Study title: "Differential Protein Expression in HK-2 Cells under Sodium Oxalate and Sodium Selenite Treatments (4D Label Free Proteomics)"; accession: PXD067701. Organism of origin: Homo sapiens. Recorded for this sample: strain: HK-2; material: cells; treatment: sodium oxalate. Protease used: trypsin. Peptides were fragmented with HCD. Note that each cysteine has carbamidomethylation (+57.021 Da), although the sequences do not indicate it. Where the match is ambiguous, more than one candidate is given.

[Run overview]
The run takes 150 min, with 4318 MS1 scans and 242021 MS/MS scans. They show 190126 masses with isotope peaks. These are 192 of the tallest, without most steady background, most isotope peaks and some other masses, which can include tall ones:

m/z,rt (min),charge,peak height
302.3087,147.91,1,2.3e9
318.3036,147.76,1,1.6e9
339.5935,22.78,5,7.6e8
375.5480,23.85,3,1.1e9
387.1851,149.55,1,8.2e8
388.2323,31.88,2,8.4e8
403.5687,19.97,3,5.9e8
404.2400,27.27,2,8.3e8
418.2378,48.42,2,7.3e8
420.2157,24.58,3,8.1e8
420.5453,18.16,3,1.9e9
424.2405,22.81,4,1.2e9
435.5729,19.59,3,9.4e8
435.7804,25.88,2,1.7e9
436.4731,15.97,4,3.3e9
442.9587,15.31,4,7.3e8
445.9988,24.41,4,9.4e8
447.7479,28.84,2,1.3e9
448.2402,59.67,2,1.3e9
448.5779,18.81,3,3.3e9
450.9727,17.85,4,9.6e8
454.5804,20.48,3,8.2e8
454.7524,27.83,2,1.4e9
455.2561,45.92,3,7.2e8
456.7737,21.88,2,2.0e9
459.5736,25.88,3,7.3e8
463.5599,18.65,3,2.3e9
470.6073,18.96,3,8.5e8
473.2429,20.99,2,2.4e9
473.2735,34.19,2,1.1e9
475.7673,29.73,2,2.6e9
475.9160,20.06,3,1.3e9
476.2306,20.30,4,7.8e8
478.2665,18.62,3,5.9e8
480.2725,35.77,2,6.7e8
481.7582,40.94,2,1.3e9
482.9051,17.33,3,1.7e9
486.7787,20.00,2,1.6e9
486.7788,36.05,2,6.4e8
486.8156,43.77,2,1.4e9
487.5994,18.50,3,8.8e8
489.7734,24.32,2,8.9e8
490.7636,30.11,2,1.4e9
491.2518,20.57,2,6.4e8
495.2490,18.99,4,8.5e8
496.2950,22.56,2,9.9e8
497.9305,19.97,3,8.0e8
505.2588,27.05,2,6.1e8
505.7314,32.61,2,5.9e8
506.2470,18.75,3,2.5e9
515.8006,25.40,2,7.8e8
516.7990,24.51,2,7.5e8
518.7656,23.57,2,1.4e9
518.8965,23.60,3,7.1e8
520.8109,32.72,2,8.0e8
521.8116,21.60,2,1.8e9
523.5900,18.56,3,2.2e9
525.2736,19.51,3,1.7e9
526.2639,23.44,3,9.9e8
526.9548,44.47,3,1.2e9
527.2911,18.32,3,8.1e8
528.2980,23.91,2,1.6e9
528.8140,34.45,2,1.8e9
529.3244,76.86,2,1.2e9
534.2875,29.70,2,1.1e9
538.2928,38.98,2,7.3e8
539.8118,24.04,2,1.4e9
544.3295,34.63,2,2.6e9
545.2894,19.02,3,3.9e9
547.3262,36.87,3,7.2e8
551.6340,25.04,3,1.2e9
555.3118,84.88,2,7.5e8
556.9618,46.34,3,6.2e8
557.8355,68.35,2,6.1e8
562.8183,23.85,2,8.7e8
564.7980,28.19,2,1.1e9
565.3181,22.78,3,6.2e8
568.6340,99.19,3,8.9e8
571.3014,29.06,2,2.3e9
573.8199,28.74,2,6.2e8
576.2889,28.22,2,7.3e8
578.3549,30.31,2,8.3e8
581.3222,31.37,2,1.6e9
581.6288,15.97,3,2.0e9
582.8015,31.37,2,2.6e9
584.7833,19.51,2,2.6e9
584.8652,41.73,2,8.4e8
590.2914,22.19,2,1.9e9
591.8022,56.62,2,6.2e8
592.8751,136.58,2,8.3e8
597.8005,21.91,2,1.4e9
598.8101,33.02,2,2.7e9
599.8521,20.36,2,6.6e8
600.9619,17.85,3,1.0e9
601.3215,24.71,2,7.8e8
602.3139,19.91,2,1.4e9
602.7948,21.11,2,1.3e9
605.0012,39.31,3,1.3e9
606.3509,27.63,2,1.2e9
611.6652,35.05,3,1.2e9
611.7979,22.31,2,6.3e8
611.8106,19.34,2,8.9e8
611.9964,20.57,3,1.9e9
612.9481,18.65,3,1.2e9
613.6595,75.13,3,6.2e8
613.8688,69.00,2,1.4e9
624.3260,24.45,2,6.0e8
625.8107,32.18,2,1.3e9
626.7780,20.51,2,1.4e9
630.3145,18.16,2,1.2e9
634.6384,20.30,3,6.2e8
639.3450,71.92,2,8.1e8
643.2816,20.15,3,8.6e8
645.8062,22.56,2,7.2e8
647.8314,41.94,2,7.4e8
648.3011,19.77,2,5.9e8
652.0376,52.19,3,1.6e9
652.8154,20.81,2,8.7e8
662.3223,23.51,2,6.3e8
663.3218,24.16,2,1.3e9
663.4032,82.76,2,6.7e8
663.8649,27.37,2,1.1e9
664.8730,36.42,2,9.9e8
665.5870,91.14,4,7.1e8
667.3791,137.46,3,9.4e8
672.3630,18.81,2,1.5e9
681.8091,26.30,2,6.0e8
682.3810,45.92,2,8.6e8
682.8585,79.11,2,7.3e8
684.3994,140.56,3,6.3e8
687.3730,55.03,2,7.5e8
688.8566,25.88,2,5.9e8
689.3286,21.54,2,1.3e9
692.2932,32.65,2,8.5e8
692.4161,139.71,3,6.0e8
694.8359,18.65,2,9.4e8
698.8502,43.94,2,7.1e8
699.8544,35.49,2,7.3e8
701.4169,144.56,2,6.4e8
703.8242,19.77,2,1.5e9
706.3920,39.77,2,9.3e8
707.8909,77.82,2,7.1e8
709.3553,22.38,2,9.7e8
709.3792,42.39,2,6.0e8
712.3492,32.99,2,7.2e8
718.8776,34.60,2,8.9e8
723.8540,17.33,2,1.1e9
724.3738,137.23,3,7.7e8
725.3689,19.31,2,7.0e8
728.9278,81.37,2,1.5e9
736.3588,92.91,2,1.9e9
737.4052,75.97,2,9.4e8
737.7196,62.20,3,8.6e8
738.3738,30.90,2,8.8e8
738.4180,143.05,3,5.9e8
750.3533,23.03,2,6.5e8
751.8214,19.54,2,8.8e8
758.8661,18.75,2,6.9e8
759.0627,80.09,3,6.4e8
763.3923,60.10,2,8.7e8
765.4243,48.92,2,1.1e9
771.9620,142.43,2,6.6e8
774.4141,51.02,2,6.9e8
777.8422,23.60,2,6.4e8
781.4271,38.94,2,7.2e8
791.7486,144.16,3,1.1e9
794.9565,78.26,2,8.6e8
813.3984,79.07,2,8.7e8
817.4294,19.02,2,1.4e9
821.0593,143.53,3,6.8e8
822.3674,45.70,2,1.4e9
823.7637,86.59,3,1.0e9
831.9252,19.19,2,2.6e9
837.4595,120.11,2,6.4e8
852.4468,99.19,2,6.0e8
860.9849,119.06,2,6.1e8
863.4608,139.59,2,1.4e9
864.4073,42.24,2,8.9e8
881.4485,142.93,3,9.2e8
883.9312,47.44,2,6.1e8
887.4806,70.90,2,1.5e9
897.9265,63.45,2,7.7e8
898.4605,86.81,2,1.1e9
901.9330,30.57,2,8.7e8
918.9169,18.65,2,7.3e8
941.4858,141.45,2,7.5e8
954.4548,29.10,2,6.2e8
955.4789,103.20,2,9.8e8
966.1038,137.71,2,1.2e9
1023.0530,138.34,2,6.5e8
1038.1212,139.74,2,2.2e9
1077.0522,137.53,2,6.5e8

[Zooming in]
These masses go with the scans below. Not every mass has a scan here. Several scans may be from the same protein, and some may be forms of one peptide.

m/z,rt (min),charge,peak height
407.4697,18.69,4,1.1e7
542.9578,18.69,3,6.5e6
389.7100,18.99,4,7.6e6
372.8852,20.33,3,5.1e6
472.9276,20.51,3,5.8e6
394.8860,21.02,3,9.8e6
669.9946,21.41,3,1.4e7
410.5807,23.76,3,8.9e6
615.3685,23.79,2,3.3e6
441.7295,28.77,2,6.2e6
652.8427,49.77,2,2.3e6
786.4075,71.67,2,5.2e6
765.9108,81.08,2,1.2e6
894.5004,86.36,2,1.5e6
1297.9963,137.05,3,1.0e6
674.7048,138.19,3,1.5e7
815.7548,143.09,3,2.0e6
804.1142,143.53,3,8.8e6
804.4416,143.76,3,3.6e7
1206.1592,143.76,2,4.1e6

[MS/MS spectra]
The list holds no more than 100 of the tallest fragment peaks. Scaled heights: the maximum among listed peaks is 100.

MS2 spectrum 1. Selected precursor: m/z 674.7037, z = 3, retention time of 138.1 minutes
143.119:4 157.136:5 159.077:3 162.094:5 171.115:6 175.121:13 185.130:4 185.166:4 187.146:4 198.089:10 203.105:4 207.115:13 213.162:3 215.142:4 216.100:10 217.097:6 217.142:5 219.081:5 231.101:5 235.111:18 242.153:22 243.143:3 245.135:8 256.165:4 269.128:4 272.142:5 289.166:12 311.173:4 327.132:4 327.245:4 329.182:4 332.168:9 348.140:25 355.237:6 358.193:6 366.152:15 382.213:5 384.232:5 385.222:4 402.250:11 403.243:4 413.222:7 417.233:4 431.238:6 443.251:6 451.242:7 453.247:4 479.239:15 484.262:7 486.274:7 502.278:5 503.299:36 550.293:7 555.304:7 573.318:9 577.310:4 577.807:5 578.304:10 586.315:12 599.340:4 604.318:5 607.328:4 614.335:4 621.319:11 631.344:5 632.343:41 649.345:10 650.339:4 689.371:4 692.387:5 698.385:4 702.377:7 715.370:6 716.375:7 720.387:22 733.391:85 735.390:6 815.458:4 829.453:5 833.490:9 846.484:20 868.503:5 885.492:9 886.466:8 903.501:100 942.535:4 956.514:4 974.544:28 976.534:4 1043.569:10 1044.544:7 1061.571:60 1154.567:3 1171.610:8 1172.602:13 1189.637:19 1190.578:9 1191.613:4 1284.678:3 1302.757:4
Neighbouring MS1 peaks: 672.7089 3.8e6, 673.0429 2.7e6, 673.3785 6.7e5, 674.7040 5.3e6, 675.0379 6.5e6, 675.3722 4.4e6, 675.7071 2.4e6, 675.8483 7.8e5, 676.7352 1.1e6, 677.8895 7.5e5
Best candidate: FSMLVAAIQSAGLTETLNR
Est. probability: 0.99
Alternative assignments: none
Explained peaks:
y1 175.121
y2 289.166
y3 402.250
y4 503.299
y5 632.343
y6 733.391
y7 846.484
y8 903.501
y9 974.544
y10 1061.571
y11 1189.637
b2 235.111
b3 366.152
b4 479.239
b5 578.304
b6 649.345
b7 720.387
y2-NH3 272.142
y3-NH3 385.222
y4-NH3 486.274
y5-H2O 614.335
y6-H2O^2 358.193
y7-NH3 829.453
y8-H2O 885.492
y8-NH3 886.466
y8-H2O^2 443.251
y10-H2O 1043.569
y10-NH3 1044.544
y11-H2O 1171.610
y11-NH3 1172.602
y11-H2O^2 586.315
b2-H2O 217.097
b3-H2O 348.140
b7-H2O 702.377
b8-H2O 815.458
a2 207.115
a4 451.242
a7 692.387
VA-CO internal 143.119
AI-CO internal 157.136
SA internal 159.077
VA internal 171.115
AI internal 185.130
LV-CO internal 185.166
LT-CO internal 187.146
QS-H2O internal 198.089
TE-CO internal 203.105
LV internal 213.162
LT internal 215.142
QS internal 216.100
ML-CO internal 217.142
SM internal 219.081
TE internal 231.101
IQ internal 242.153
ML internal 245.135
SML internal 332.168
LVAA internal 355.237
SMLV internal 431.238

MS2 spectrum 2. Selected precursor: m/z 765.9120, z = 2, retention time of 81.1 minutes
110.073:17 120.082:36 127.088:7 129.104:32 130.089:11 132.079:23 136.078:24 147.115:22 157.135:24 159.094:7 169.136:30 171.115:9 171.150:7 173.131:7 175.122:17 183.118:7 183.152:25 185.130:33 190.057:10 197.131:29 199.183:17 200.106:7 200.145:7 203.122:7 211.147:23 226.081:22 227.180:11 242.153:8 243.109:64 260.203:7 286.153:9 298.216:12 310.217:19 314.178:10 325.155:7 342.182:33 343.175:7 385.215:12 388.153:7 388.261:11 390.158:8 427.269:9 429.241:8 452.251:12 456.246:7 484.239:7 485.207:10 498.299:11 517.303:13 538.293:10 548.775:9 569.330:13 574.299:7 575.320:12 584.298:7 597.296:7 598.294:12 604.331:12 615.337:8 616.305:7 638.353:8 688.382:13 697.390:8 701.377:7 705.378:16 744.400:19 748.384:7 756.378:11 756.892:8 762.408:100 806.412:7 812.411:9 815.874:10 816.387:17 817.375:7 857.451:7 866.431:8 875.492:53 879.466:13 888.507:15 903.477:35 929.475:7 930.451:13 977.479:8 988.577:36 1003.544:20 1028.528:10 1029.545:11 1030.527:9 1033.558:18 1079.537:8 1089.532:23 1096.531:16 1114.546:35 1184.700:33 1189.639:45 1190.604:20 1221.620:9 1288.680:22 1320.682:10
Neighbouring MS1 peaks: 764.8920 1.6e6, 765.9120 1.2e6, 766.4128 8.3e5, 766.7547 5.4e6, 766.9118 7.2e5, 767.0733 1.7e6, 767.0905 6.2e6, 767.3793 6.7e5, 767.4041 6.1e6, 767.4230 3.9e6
Best candidate: NQVWDSIIQQATK
Est. probability: 0.99
Alternative assignments: none
Explained peaks:
y1 147.115
y5 575.320
y8 888.507
y9 1003.544
y10 1189.639
y11 1288.680
b2 243.109
b3 342.182
y1-H2O 129.104
y1-NH3 130.089
y4-H2O 429.241
b2-NH3 226.081
b3-NH3 325.155
a3 314.178
p-H2O^2 756.892
immonium W 159.094

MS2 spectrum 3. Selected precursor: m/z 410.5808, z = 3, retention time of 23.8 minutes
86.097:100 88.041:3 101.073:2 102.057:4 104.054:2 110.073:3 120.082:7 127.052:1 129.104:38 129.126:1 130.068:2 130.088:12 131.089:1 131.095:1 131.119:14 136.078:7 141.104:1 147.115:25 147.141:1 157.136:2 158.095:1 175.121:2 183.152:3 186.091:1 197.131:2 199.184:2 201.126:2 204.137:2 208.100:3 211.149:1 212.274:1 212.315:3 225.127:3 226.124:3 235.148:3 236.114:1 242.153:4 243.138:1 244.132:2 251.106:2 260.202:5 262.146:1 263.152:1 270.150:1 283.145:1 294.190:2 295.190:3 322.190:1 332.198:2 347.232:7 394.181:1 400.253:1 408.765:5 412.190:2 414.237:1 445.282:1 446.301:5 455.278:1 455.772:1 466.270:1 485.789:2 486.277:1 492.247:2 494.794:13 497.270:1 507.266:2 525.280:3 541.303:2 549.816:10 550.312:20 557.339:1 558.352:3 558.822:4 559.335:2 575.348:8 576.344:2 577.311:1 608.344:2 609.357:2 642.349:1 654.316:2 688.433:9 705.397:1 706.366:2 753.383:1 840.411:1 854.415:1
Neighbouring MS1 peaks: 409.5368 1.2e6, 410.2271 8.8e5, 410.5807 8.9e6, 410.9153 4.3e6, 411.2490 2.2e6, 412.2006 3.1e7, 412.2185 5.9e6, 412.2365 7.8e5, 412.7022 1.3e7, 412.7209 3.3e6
Best candidate: LQGDKLEVSLK
Est. probability: 0.99
Alternative assignments: none
Explained peaks:
y1 147.115
y2 260.202
y3 347.232
y4 446.301
y5 575.348
y6 688.433
y7^2 408.765
y9^2 494.794
y10^2 558.822
b2 242.153
y1-H2O 129.104
y1-NH3 130.088
y5-H2O 557.339
y7-NH3^2 400.253
y9-H2O^2 485.789
y9-NH3^2 486.277
y10-H2O^2 549.816
y10-NH3^2 550.312
b2-NH3 225.127
b5-NH3 525.280
QG-CO internal 158.095
QG internal 186.091
SL internal 201.126
LE internal 243.138
DK internal 244.132
GDKL internal 414.237
immonium L/I 86.097
immonium D 88.041
immonium Q 101.073
immonium E 102.057

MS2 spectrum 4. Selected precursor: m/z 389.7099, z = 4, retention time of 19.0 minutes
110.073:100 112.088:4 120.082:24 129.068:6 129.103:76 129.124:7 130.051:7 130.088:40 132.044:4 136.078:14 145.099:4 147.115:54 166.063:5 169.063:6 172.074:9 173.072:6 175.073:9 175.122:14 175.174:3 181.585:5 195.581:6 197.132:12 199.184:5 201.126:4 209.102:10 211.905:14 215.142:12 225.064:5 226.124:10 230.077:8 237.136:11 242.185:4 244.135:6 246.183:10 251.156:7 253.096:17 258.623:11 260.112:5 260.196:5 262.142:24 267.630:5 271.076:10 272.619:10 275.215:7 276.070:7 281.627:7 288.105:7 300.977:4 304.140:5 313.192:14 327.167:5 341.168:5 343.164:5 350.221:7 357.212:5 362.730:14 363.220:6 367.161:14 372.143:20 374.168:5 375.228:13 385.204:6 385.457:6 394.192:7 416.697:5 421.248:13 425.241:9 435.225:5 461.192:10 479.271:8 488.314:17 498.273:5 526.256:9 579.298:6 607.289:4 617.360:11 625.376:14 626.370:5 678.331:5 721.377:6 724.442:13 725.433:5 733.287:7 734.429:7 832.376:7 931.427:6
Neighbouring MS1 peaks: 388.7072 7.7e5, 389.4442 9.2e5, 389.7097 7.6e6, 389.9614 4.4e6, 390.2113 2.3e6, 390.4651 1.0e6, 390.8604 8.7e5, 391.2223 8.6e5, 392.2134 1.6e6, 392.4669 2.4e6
Best candidate: DHHATNGVVHLIDK
Est. probability: 0.99
Alternative assignments: none
Explained peaks:
y1 147.115
y2 262.142
y3 375.228
y4 488.314
y5 625.376
y5^2 313.192
y6 724.442
y6^2 362.730
b2 253.096
b3^2 195.581
b4 461.192
b5^2 281.627
b7^2 367.161
b8 832.376
b8^2 416.697
b9 931.427
y1-H2O 129.103
y1-NH3 130.088
y2-H2O 244.135
y3-H2O 357.212
b3-H2O 372.143
b5-H2O^2 272.619
p-H2O^4 385.204
p-NH3^4 385.457
NG internal 172.074
VH internal 237.136
HL internal 251.156
VHL internal 350.221
immonium H 110.073

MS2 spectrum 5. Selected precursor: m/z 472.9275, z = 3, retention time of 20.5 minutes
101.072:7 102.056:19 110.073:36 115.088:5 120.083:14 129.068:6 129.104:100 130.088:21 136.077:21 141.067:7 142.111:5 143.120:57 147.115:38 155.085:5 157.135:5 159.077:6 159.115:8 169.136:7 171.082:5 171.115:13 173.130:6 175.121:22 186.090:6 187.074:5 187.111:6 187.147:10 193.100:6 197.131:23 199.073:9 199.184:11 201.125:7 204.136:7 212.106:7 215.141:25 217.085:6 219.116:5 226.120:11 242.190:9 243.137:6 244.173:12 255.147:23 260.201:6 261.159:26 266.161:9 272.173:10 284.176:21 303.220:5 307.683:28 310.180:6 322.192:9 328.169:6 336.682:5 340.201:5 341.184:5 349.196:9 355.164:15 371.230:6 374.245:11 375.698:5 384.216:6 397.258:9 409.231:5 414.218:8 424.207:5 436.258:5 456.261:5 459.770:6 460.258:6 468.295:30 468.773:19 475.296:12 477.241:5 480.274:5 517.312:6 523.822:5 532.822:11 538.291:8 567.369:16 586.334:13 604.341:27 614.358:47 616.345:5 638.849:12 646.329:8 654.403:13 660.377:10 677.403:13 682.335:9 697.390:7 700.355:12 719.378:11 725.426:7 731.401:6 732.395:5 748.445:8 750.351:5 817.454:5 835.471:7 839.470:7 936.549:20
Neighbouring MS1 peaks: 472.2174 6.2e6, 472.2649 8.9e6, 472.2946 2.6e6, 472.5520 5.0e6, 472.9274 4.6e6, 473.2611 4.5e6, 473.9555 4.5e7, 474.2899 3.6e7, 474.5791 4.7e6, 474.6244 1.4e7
Best candidate: LYHGQTLETLGGK
Est. probability: 0.99
Alternative assignments: none
Explained peaks:
y1 147.115
y2 204.136
y3 261.159
y4 374.245
y5 475.296
y6 604.341
b3 414.218
b6 700.355
y1-H2O 129.104
y1-NH3 130.088
y2-NH3 187.111
y6-H2O 586.334
b6-H2O 682.335
immonium Q 101.072
immonium E 102.056
immonium H 110.073
immonium Y 136.077

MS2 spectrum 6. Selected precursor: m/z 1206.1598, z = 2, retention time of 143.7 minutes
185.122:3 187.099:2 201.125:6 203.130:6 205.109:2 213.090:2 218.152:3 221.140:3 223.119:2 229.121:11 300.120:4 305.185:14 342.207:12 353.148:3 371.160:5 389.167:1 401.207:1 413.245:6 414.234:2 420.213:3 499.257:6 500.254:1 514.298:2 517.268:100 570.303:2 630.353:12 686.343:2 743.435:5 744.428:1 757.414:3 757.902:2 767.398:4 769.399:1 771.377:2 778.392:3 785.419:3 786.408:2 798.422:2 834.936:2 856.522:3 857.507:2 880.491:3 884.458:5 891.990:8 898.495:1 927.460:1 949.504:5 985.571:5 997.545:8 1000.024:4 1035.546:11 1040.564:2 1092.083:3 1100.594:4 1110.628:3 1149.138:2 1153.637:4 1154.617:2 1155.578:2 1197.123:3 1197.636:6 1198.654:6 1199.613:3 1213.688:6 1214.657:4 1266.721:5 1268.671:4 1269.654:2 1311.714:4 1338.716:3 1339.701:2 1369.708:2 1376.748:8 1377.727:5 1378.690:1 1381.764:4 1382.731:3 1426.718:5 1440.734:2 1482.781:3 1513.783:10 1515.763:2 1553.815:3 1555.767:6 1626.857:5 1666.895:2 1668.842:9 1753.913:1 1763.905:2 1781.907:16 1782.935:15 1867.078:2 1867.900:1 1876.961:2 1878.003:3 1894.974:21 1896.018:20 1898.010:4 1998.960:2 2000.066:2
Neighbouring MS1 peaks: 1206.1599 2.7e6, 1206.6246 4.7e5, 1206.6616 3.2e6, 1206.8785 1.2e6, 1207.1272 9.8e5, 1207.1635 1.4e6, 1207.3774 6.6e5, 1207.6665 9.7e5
Best candidate: DILATN(+0.98)GVIHYIDELLIPDSAK
Est. probability: 0.98
Alternative assignments: none
Explained peaks:
y2 218.152
y3 305.185
y4 420.213
y5 517.268
y6 630.353
y7 743.435
y8 856.522
y9 985.571
y10 1100.594
y11 1213.688
y12 1376.748
y13 1513.783
y13^2 757.414
y14 1626.857
y16^2 891.990
y17 1898.010
y17^2 949.504
y18^2 1000.024
y20^2 1092.083
b2 229.121
b3 342.207
b4 413.245
b5 514.298
b7 686.343
b8 785.419
b9 898.495
b10 1035.546
b12 1311.714
b13 1426.718
b14 1555.767
b14^2 778.392
b15 1668.842
b15^2 834.936
y5-H2O 499.257
b8-H2O 767.398
b9-H2O 880.491
b14-H2O^2 769.399
b16-H2O 1763.905
b17-NH3 1878.003
a2 201.125
p-H2O^2 1197.123
p-NH3^2 1197.636
PD internal 213.090
PDS internal 300.120
PDSA internal 371.160
LATN(+0.98) internal 401.207

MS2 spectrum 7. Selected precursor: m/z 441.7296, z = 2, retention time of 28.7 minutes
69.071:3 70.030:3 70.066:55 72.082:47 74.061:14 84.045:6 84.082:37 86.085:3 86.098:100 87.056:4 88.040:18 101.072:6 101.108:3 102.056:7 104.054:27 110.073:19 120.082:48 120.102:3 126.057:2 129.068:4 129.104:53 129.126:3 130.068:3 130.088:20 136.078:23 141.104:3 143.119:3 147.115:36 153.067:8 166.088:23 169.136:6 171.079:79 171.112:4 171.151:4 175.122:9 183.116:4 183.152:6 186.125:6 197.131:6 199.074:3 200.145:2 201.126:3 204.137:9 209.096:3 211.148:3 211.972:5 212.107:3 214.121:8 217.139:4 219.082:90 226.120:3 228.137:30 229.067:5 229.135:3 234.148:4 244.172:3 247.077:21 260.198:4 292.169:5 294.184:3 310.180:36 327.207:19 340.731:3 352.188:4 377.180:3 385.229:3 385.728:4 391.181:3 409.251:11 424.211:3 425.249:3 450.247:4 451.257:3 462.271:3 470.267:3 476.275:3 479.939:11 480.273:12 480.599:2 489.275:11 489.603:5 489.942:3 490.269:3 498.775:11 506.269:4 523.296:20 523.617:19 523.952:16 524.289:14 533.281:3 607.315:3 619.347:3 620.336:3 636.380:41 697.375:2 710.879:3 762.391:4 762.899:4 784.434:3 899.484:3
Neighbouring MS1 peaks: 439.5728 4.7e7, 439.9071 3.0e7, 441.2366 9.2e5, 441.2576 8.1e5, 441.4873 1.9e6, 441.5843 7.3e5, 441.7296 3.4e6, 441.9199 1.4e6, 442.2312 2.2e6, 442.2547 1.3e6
Best candidate: DMLNVYK
Est. probability: 0.98
Alternative assignments: none
Explained peaks:
y1 147.115
y2 310.180
y3 409.251
y4 523.296
y5 636.380
b2 247.077
y1-H2O 129.104
y1-NH3 130.088
y2-H2O 292.169
y4-NH3 506.269
y5-NH3 619.347
b2-H2O 229.067
a1 88.040
a2 219.082
NV-CO internal 186.125
NV internal 214.121
LN internal 228.137
LNV internal 327.207
LNVY internal 490.269
immonium V 72.082
immonium K-NH3 84.082
immonium L/I 86.098
immonium N 87.056
immonium K 101.108
immonium M 104.054
immonium Y 136.078

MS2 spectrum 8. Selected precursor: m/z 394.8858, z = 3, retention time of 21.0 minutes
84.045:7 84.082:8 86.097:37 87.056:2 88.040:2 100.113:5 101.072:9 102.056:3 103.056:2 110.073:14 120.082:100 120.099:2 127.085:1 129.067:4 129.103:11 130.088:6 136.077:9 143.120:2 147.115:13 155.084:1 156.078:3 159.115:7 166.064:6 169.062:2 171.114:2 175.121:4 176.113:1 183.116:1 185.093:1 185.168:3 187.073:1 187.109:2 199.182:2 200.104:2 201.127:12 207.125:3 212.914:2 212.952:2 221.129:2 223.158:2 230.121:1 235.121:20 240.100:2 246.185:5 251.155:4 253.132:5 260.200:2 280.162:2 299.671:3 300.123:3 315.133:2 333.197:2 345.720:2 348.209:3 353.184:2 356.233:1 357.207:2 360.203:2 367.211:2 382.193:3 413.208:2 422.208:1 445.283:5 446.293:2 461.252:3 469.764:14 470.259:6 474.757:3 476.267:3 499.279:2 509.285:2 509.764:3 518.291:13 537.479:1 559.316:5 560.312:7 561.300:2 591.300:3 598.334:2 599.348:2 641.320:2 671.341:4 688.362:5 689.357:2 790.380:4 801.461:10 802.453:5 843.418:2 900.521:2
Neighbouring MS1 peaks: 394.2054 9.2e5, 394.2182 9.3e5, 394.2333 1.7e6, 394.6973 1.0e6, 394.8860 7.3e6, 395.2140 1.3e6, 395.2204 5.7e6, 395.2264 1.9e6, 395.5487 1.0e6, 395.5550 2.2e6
Best candidate: FPHLQDAQVK
Est. probability: 0.99
Alternative assignments: none
Explained peaks:
y1 147.115
y2 246.185
y4 445.283
y5 560.312
y7 801.461
y8^2 469.764
y9^2 518.291
b3 382.193
y1-H2O 129.103
y1-NH3 130.088
y3-H2O 356.233
y6-NH3 671.341
y8-NH3^2 461.252
y9-H2O^2 509.285
b9-H2O^2 509.764
DA internal 187.073
AQ internal 200.104
PH-CO internal 207.125
HL-CO internal 223.158
PH internal 235.121
HL internal 251.155
QDA internal 315.133
PHL internal 348.209
PHLQ internal 476.267
PHLQD internal 591.300
immonium Q-NH3 84.045
immonium K-NH3 84.082
immonium L/I 86.097
immonium D 88.040
immonium Q 101.072
immonium H 110.073
immonium F 120.082

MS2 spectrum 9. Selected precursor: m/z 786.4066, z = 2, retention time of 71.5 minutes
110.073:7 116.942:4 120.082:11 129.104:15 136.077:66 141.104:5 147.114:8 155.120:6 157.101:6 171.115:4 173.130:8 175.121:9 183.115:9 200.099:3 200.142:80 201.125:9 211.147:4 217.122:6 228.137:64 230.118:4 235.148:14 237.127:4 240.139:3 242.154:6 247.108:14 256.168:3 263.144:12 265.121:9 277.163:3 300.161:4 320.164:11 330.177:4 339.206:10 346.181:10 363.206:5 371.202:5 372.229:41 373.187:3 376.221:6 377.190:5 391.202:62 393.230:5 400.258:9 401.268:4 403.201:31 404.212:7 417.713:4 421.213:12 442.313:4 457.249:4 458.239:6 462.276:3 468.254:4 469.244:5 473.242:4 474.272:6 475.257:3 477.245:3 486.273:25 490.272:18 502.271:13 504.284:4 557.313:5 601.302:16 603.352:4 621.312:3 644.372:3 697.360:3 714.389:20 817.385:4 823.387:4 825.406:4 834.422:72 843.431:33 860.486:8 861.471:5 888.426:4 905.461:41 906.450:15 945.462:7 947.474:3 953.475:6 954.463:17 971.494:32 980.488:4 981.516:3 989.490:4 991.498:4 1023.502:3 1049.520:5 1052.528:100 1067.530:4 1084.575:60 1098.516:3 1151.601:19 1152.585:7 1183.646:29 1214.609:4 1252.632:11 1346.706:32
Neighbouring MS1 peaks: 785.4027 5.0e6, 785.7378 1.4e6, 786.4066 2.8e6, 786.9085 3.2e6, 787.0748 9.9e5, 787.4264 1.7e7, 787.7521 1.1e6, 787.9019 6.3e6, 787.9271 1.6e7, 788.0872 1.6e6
Best candidate: GVYTVFAPTNEAFR
Est. probability: 0.99
Alternative assignments: none
Explained peaks:
y1 175.121
y3 393.230
y7 834.422
y7^2 417.713
y8 905.461
y9 1052.528
y10 1151.601
y11 1252.632
b2 157.101
b3 320.164
b4 421.213
y7-NH3 817.385
y8-NH3 888.426
b4-H2O 403.201
b5-H2O 502.271
a2 129.104
immonium F 120.082
immonium Y 136.077

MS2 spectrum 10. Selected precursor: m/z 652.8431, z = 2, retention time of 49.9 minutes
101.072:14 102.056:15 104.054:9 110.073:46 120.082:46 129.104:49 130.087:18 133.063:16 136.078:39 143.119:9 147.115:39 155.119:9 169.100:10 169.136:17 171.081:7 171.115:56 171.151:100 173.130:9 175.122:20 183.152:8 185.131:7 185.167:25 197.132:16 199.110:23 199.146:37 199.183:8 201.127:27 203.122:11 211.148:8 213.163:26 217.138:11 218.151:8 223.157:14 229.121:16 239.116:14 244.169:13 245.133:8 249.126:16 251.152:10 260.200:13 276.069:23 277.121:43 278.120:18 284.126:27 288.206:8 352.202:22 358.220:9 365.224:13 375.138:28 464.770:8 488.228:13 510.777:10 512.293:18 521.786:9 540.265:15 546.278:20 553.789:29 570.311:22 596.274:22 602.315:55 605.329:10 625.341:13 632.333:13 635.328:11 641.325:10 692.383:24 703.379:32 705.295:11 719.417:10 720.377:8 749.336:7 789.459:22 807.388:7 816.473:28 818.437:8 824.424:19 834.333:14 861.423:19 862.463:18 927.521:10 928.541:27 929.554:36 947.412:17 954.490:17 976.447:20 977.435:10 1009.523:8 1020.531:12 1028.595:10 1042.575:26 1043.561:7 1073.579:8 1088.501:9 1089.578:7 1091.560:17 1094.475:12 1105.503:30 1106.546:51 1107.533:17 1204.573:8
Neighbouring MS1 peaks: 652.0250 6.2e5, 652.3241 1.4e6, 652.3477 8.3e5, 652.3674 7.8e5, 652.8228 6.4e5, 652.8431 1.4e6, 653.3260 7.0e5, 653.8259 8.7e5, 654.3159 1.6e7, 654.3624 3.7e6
Best candidate: TPPM(+15.99)GTVMDVLK
Est. probability: 0.70
Alternative assignments: TPPMGTVM(+15.99)DVLK (prob. 0.15)
Too few site-determining ions to place the modification firmly.
Explained peaks under the best match:
y1 147.115
y2 260.200
y5 605.329
y8 862.463
y9 1009.523
y10^2 553.789
y11^2 602.315
b2 199.110
y1-H2O 129.104
y1-NH3 130.087
y10-CH4SO 1042.575
y10-CH4SO^2 521.786
a2 171.115
immonium M 104.054

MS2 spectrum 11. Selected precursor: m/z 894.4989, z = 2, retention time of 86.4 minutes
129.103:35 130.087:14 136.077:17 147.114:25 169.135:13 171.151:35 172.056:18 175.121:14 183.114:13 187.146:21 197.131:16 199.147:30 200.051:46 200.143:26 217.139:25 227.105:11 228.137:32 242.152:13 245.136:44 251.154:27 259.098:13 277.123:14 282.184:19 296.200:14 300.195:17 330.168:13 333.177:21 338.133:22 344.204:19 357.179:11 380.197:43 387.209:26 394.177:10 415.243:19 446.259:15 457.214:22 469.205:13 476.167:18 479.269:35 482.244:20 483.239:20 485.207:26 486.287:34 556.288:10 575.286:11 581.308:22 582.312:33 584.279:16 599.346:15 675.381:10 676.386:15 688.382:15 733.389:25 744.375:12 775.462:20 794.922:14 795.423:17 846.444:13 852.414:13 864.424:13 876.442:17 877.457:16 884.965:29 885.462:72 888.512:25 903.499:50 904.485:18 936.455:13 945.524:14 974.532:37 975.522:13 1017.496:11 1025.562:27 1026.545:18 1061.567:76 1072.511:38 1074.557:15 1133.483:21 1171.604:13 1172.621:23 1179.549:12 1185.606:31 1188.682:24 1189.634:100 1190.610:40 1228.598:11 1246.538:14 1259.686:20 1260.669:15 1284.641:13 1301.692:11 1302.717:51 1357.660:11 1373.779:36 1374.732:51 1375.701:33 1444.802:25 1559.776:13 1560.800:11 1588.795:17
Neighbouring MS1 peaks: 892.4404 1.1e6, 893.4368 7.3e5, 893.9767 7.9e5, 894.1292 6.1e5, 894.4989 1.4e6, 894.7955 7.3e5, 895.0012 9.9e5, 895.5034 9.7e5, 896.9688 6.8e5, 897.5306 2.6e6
Relative to scan 1, the neutral mass is about 234.11 Da lighter. The peaks in common include that scan's y1, y6, y8, y9, y10 and y11. Shifted by that mass: scan 1's b4 to 245.136 (b2 here), b5 to 344.204 (b3 here), b6 to 415.243 (b4 here), b7 to 486.287 (b5 here).
Best candidate: MLVAAIQSAGLTETLNR
Est. probability: 0.99
Alternative assignments: none
Explained peaks:
y1 175.121
y6 733.389
y8 903.499
y9 974.532
y10 1061.567
y11 1189.634
y12 1302.717
y13 1373.779
y14 1444.802
b2 245.136
b3 344.204
b4 415.243
b5 486.287
y11-H2O 1171.604
y11-NH3 1172.621
a2 217.139
VAA internal 242.152

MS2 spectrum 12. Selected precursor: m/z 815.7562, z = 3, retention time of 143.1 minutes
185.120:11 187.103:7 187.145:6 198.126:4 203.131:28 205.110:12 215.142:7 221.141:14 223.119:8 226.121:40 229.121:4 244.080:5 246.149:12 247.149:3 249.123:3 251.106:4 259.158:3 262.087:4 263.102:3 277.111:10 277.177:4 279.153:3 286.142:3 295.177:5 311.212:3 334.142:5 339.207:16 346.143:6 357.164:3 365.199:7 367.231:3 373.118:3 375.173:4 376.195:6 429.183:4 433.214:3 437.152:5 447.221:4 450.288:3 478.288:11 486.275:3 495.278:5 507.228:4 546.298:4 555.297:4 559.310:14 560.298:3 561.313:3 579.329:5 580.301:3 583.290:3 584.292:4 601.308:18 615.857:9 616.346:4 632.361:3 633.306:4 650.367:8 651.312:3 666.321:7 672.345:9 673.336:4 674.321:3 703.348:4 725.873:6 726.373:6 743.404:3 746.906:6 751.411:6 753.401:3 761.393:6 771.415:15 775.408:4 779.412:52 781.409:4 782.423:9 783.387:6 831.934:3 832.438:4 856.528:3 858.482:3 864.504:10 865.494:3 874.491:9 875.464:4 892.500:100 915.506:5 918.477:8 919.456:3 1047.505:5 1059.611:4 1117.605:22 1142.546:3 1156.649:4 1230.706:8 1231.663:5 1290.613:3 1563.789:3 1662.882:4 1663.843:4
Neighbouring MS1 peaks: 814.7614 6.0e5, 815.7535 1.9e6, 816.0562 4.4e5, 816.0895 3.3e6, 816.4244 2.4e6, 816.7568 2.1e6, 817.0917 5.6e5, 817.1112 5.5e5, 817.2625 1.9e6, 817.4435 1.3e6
Best candidate: LGGHITAEIPQIFDAVFECTLN
Est. probability: 0.99
Alternative assignments: none
Explained peaks:
y2 246.149
y4 507.228
b4 365.199
b5 478.288
b6 579.329
b7 650.367
b8 779.412
b9 892.500
b10^2 495.278
b11 1117.605
b11^2 559.310
b12 1230.706
b12^2 615.857
b14^2 746.906
b15 1563.789
b15^2 782.423
b16 1662.882
b16^2 831.934
y2-NH3 229.121
b6-H2O 561.313
b7-H2O 632.361
b8-H2O 761.393
b9-H2O 874.491
b10-H2O^2 486.275
a5 450.288
a9 864.504
DAV internal 286.142
FDA internal 334.142
IPQ internal 339.207
CTL-H2O internal 357.164
CTL internal 375.173
FDAV internal 433.214
FEC internal 437.152
PQIFDA internal 672.345
b16^2 isotope 832.438

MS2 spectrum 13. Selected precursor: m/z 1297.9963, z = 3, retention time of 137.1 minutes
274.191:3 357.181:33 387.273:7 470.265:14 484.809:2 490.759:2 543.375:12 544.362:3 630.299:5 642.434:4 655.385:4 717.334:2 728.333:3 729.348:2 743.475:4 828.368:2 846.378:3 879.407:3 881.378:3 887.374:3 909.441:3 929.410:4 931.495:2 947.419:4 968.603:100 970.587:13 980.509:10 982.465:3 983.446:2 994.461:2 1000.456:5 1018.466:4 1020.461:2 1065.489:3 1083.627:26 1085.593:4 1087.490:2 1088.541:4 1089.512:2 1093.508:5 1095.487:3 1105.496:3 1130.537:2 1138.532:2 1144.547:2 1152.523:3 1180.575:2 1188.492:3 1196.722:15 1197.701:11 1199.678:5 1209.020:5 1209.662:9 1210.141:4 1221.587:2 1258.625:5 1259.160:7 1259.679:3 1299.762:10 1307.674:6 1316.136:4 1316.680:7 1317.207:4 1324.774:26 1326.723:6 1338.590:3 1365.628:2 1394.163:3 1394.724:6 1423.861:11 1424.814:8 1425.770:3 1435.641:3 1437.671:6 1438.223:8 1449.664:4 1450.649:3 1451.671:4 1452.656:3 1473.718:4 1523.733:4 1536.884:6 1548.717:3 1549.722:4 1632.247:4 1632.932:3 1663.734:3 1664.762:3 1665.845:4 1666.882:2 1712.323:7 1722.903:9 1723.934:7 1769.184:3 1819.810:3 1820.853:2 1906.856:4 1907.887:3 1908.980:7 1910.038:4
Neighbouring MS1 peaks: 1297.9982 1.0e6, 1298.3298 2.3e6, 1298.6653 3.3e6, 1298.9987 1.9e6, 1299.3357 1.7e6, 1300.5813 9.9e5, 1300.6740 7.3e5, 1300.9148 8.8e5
Best candidate: DLQLCSETASGVDVGGQHEWGELVQLDPQTVGVIVR
Est. probability: 0.90
Alternative assignments: none
Explained peaks:
y2 274.191
y3 387.273
y5 543.375
y6 642.434
y7 743.475
y9 968.603
y9^2 484.809
y10 1083.627
y11 1196.722
y12 1324.774
y13 1423.861
b3 357.181
b4 470.265
b5 630.299
b6 717.334
b7 846.378
b8 947.419
b9 1018.466
b10 1105.496
y24-NH3^2 1307.674
b7-H2O 828.368
b8-H2O 929.410
b9-H2O 1000.456
b10-H2O 1087.490
b19-H2O^2 983.446

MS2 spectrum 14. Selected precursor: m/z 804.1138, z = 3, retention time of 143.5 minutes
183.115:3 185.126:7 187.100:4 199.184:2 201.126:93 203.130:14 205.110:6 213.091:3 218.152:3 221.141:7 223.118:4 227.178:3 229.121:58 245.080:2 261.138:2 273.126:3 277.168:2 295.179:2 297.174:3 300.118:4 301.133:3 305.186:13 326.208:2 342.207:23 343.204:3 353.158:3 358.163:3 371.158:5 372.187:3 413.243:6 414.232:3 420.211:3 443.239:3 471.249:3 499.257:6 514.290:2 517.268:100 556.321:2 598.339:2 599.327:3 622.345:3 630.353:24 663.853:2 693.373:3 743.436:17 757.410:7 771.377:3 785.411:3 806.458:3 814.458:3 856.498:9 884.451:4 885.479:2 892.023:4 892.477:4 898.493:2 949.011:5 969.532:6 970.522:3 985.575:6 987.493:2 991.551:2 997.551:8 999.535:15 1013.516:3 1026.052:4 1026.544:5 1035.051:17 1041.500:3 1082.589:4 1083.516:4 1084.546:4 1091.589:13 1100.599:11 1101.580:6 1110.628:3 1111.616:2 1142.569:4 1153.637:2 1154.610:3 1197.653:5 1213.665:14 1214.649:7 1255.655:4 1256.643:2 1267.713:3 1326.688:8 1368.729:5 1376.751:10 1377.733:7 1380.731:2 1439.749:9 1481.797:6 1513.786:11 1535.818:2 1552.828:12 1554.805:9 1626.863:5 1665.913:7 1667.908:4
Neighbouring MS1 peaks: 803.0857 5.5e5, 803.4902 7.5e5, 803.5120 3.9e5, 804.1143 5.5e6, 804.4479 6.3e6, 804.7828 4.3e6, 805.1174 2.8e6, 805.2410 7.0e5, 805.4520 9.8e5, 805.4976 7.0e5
Compared with scan 6, this peptide measures about 0.99 Da lighter. Shared peaks include that scan's y7, y9, y10, y11, y12, y13, y13^2 and y14. Moved by the same mass, divided by the ion's charge: that scan's b14 to 1554.805, y17^2 to 949.011, y18^2 to 999.535, y20^2 to 1091.589.
Best candidate: DILATNGVIHYIDELLIPDSAK
Est. probability: 0.99
Alternative assignments: none
Explained peaks:
y2 218.152
y3 305.186
y4 420.211
y5 517.268
y6 630.353
y7 743.436
y8 856.498
y9 985.575
y10 1100.599
y11 1213.665
y12 1376.751
y13 1513.786
y13^2 757.410
y14 1626.863
y17^2 949.011
y18^2 999.535
y19^2 1035.051
y20^2 1091.589
b2 229.121
b3 342.207
b4 413.243
b5 514.290
b11 1197.653
b11^2 599.327
b14 1554.805
b15 1667.908
y5-H2O 499.257
y10-H2O 1082.589
y11-H2O^2 598.339
y19-H2O^2 1026.052
y19-NH3^2 1026.544
a2 201.126
IL-CO internal 199.184
PD internal 213.091
IL internal 227.178
DE internal 245.080
HY internal 301.133
IDE internal 358.163
PDSA internal 371.158
IDEL internal 471.249

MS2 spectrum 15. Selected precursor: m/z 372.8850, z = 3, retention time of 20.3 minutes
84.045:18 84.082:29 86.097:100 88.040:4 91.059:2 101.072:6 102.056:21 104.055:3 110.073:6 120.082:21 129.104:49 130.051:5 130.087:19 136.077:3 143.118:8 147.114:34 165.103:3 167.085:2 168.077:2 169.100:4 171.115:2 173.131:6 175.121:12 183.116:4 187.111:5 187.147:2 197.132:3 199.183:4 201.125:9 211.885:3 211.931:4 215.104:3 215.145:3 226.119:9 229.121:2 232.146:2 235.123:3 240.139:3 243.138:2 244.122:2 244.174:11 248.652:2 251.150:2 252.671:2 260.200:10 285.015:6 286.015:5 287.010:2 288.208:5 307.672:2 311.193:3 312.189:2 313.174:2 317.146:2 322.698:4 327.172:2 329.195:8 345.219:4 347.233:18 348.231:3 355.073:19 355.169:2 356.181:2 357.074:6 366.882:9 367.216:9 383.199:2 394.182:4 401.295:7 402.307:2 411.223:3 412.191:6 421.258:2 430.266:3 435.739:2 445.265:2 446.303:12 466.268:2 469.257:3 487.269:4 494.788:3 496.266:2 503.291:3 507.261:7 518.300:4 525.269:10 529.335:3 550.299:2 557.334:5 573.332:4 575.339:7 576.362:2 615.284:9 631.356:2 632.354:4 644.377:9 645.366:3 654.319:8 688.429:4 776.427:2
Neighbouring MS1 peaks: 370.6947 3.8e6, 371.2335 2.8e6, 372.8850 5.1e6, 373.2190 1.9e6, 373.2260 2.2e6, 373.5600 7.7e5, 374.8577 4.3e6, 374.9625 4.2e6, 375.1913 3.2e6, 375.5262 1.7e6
Compared with scan 3, this peptide measures about 113.09 Da lighter. Recurring here: that scan's y1, y2, y3, y4, y5, y6 and y9^2.
Best candidate: QGDKLEVSLK
Est. probability: 0.99
Alternative assignments: none
Explained peaks:
y1 147.114
y2 260.200
y3 347.233
y4 446.303
y5 575.339
y6 688.429
y8^2 466.268
y9^2 494.788
b4^2 215.104
y1-H2O 129.104
y1-NH3 130.087
y5-H2O 557.334
b2-H2O 168.077
b4-NH3 412.191
b5-NH3 525.269
b6-NH3 654.319
b6-H2O^2 327.172
a1 101.072
p-H2O^3 366.882
immonium E-H2O 84.045
immonium K-NH3 84.082
immonium L/I 86.097
immonium D 88.040
immonium E 102.056
p-H2O^3 isotope 367.216

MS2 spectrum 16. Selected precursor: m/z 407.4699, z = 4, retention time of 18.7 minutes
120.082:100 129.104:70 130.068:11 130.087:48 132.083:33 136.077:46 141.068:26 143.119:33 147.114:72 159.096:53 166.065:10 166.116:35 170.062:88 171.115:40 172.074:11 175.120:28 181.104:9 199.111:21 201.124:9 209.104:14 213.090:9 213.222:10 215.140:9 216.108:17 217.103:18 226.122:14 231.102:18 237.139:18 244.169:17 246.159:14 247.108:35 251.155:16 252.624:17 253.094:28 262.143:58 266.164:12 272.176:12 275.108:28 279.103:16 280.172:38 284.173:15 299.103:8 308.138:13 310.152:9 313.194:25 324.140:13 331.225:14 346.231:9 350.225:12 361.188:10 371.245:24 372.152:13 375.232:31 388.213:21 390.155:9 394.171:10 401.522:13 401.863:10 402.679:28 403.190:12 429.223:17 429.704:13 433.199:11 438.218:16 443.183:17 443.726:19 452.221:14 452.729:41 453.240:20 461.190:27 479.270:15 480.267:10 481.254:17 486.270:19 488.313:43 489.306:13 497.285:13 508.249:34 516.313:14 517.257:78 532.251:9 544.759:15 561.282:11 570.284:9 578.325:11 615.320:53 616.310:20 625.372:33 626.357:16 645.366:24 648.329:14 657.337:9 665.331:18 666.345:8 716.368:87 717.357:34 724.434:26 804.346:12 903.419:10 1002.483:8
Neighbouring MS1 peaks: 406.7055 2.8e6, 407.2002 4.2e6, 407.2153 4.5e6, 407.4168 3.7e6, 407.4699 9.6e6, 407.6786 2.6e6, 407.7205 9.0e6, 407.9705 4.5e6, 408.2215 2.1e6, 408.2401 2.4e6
Compared with scan 4, the neutral mass is about 71.04 Da heavier. Shared peaks include scan 4's y1, y2, y3, y4, y5, y5^2 and y6. Moved by the same mass, divided by the ion's charge: that scan's b2 to 324.140 (b3 here), b3^2 to 231.102 (b4^2 here), b7^2 to 402.679 (b8^2 here), b8 to 903.419 (b9 here), b9 to 1002.483 (b10 here).
Best candidate: ADHHATNGVVHLIDK
Est. probability: 0.99
Alternative assignments: none
Explained peaks:
y1 147.114
y2 262.143
y3 375.232
y4 488.313
y5 625.372
y5^2 313.194
y6 724.434
b3 324.140
b4 461.190
b4^2 231.102
b8 804.346
b8^2 402.679
b9 903.419
b10 1002.483
b11^2 570.284
y1-H2O 129.104
y1-NH3 130.087
b4-H2O 443.183
b6-H2O^2 308.138
b8-NH3^2 394.171
b11-H2O^2 561.282
a4 433.199

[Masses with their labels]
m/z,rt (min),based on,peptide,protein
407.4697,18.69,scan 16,ADHHATNGVVHLIDK,TGFBI
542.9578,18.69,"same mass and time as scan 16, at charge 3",ADHHATNGVVHLIDK,TGFBI
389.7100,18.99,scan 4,DHHATNGVVHLIDK,TGFBI
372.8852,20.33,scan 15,QGDKLEVSLK,TGFBI
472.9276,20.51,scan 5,LYHGQTLETLGGK,TGFBI
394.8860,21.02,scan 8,FPHLQDAQVK,XPO1
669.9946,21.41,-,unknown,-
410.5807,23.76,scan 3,LQGDKLEVSLK,TGFBI
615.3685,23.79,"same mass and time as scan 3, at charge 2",LQGDKLEVSLK,TGFBI
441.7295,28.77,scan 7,DMLNVYK,XPO1
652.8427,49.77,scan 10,TPPM(+15.99)GTVMDVLK (site uncertain),TGFBI
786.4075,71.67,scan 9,GVYTVFAPTNEAFR,TGFBI
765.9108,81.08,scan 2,NQVWDSIIQQATK,XPO1
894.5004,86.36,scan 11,MLVAAIQSAGLTETLNR,TGFBI
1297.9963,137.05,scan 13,DLQLCSETASGVDVGGQHEWGELVQLDPQTVGVIVR,SUPT5H
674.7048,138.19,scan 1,FSMLVAAIQSAGLTETLNR,TGFBI
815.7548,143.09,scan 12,LGGHITAEIPQIFDAVFECTLN,XPO1
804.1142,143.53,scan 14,DILATNGVIHYIDELLIPDSAK,TGFBI
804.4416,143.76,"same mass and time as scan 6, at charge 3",DILATN(+0.98)GVIHYIDELLIPDSAK,TGFBI
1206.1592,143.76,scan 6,DILATN(+0.98)GVIHYIDELLIPDSAK,TGFBI

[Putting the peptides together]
- Scans 1, 3, 4, 5, 6, 9, 10, 11, 14, 15 and 16: 10 peptides of Transforming growth factor-beta-induced protein ig-h3 (TGFBI, Q15582). These scans cover residues 220-234, 356-377, 449-461, 499-510, 515-533, 535-548 and 592-602 of its 683 residues.
- Scans 2, 7, 8 and 12: 4 peptides of Exportin-1 (XPO1, O14980). These scans cover residues 662-674, 716-722, 811-832 and 986-995 of its 1071 residues.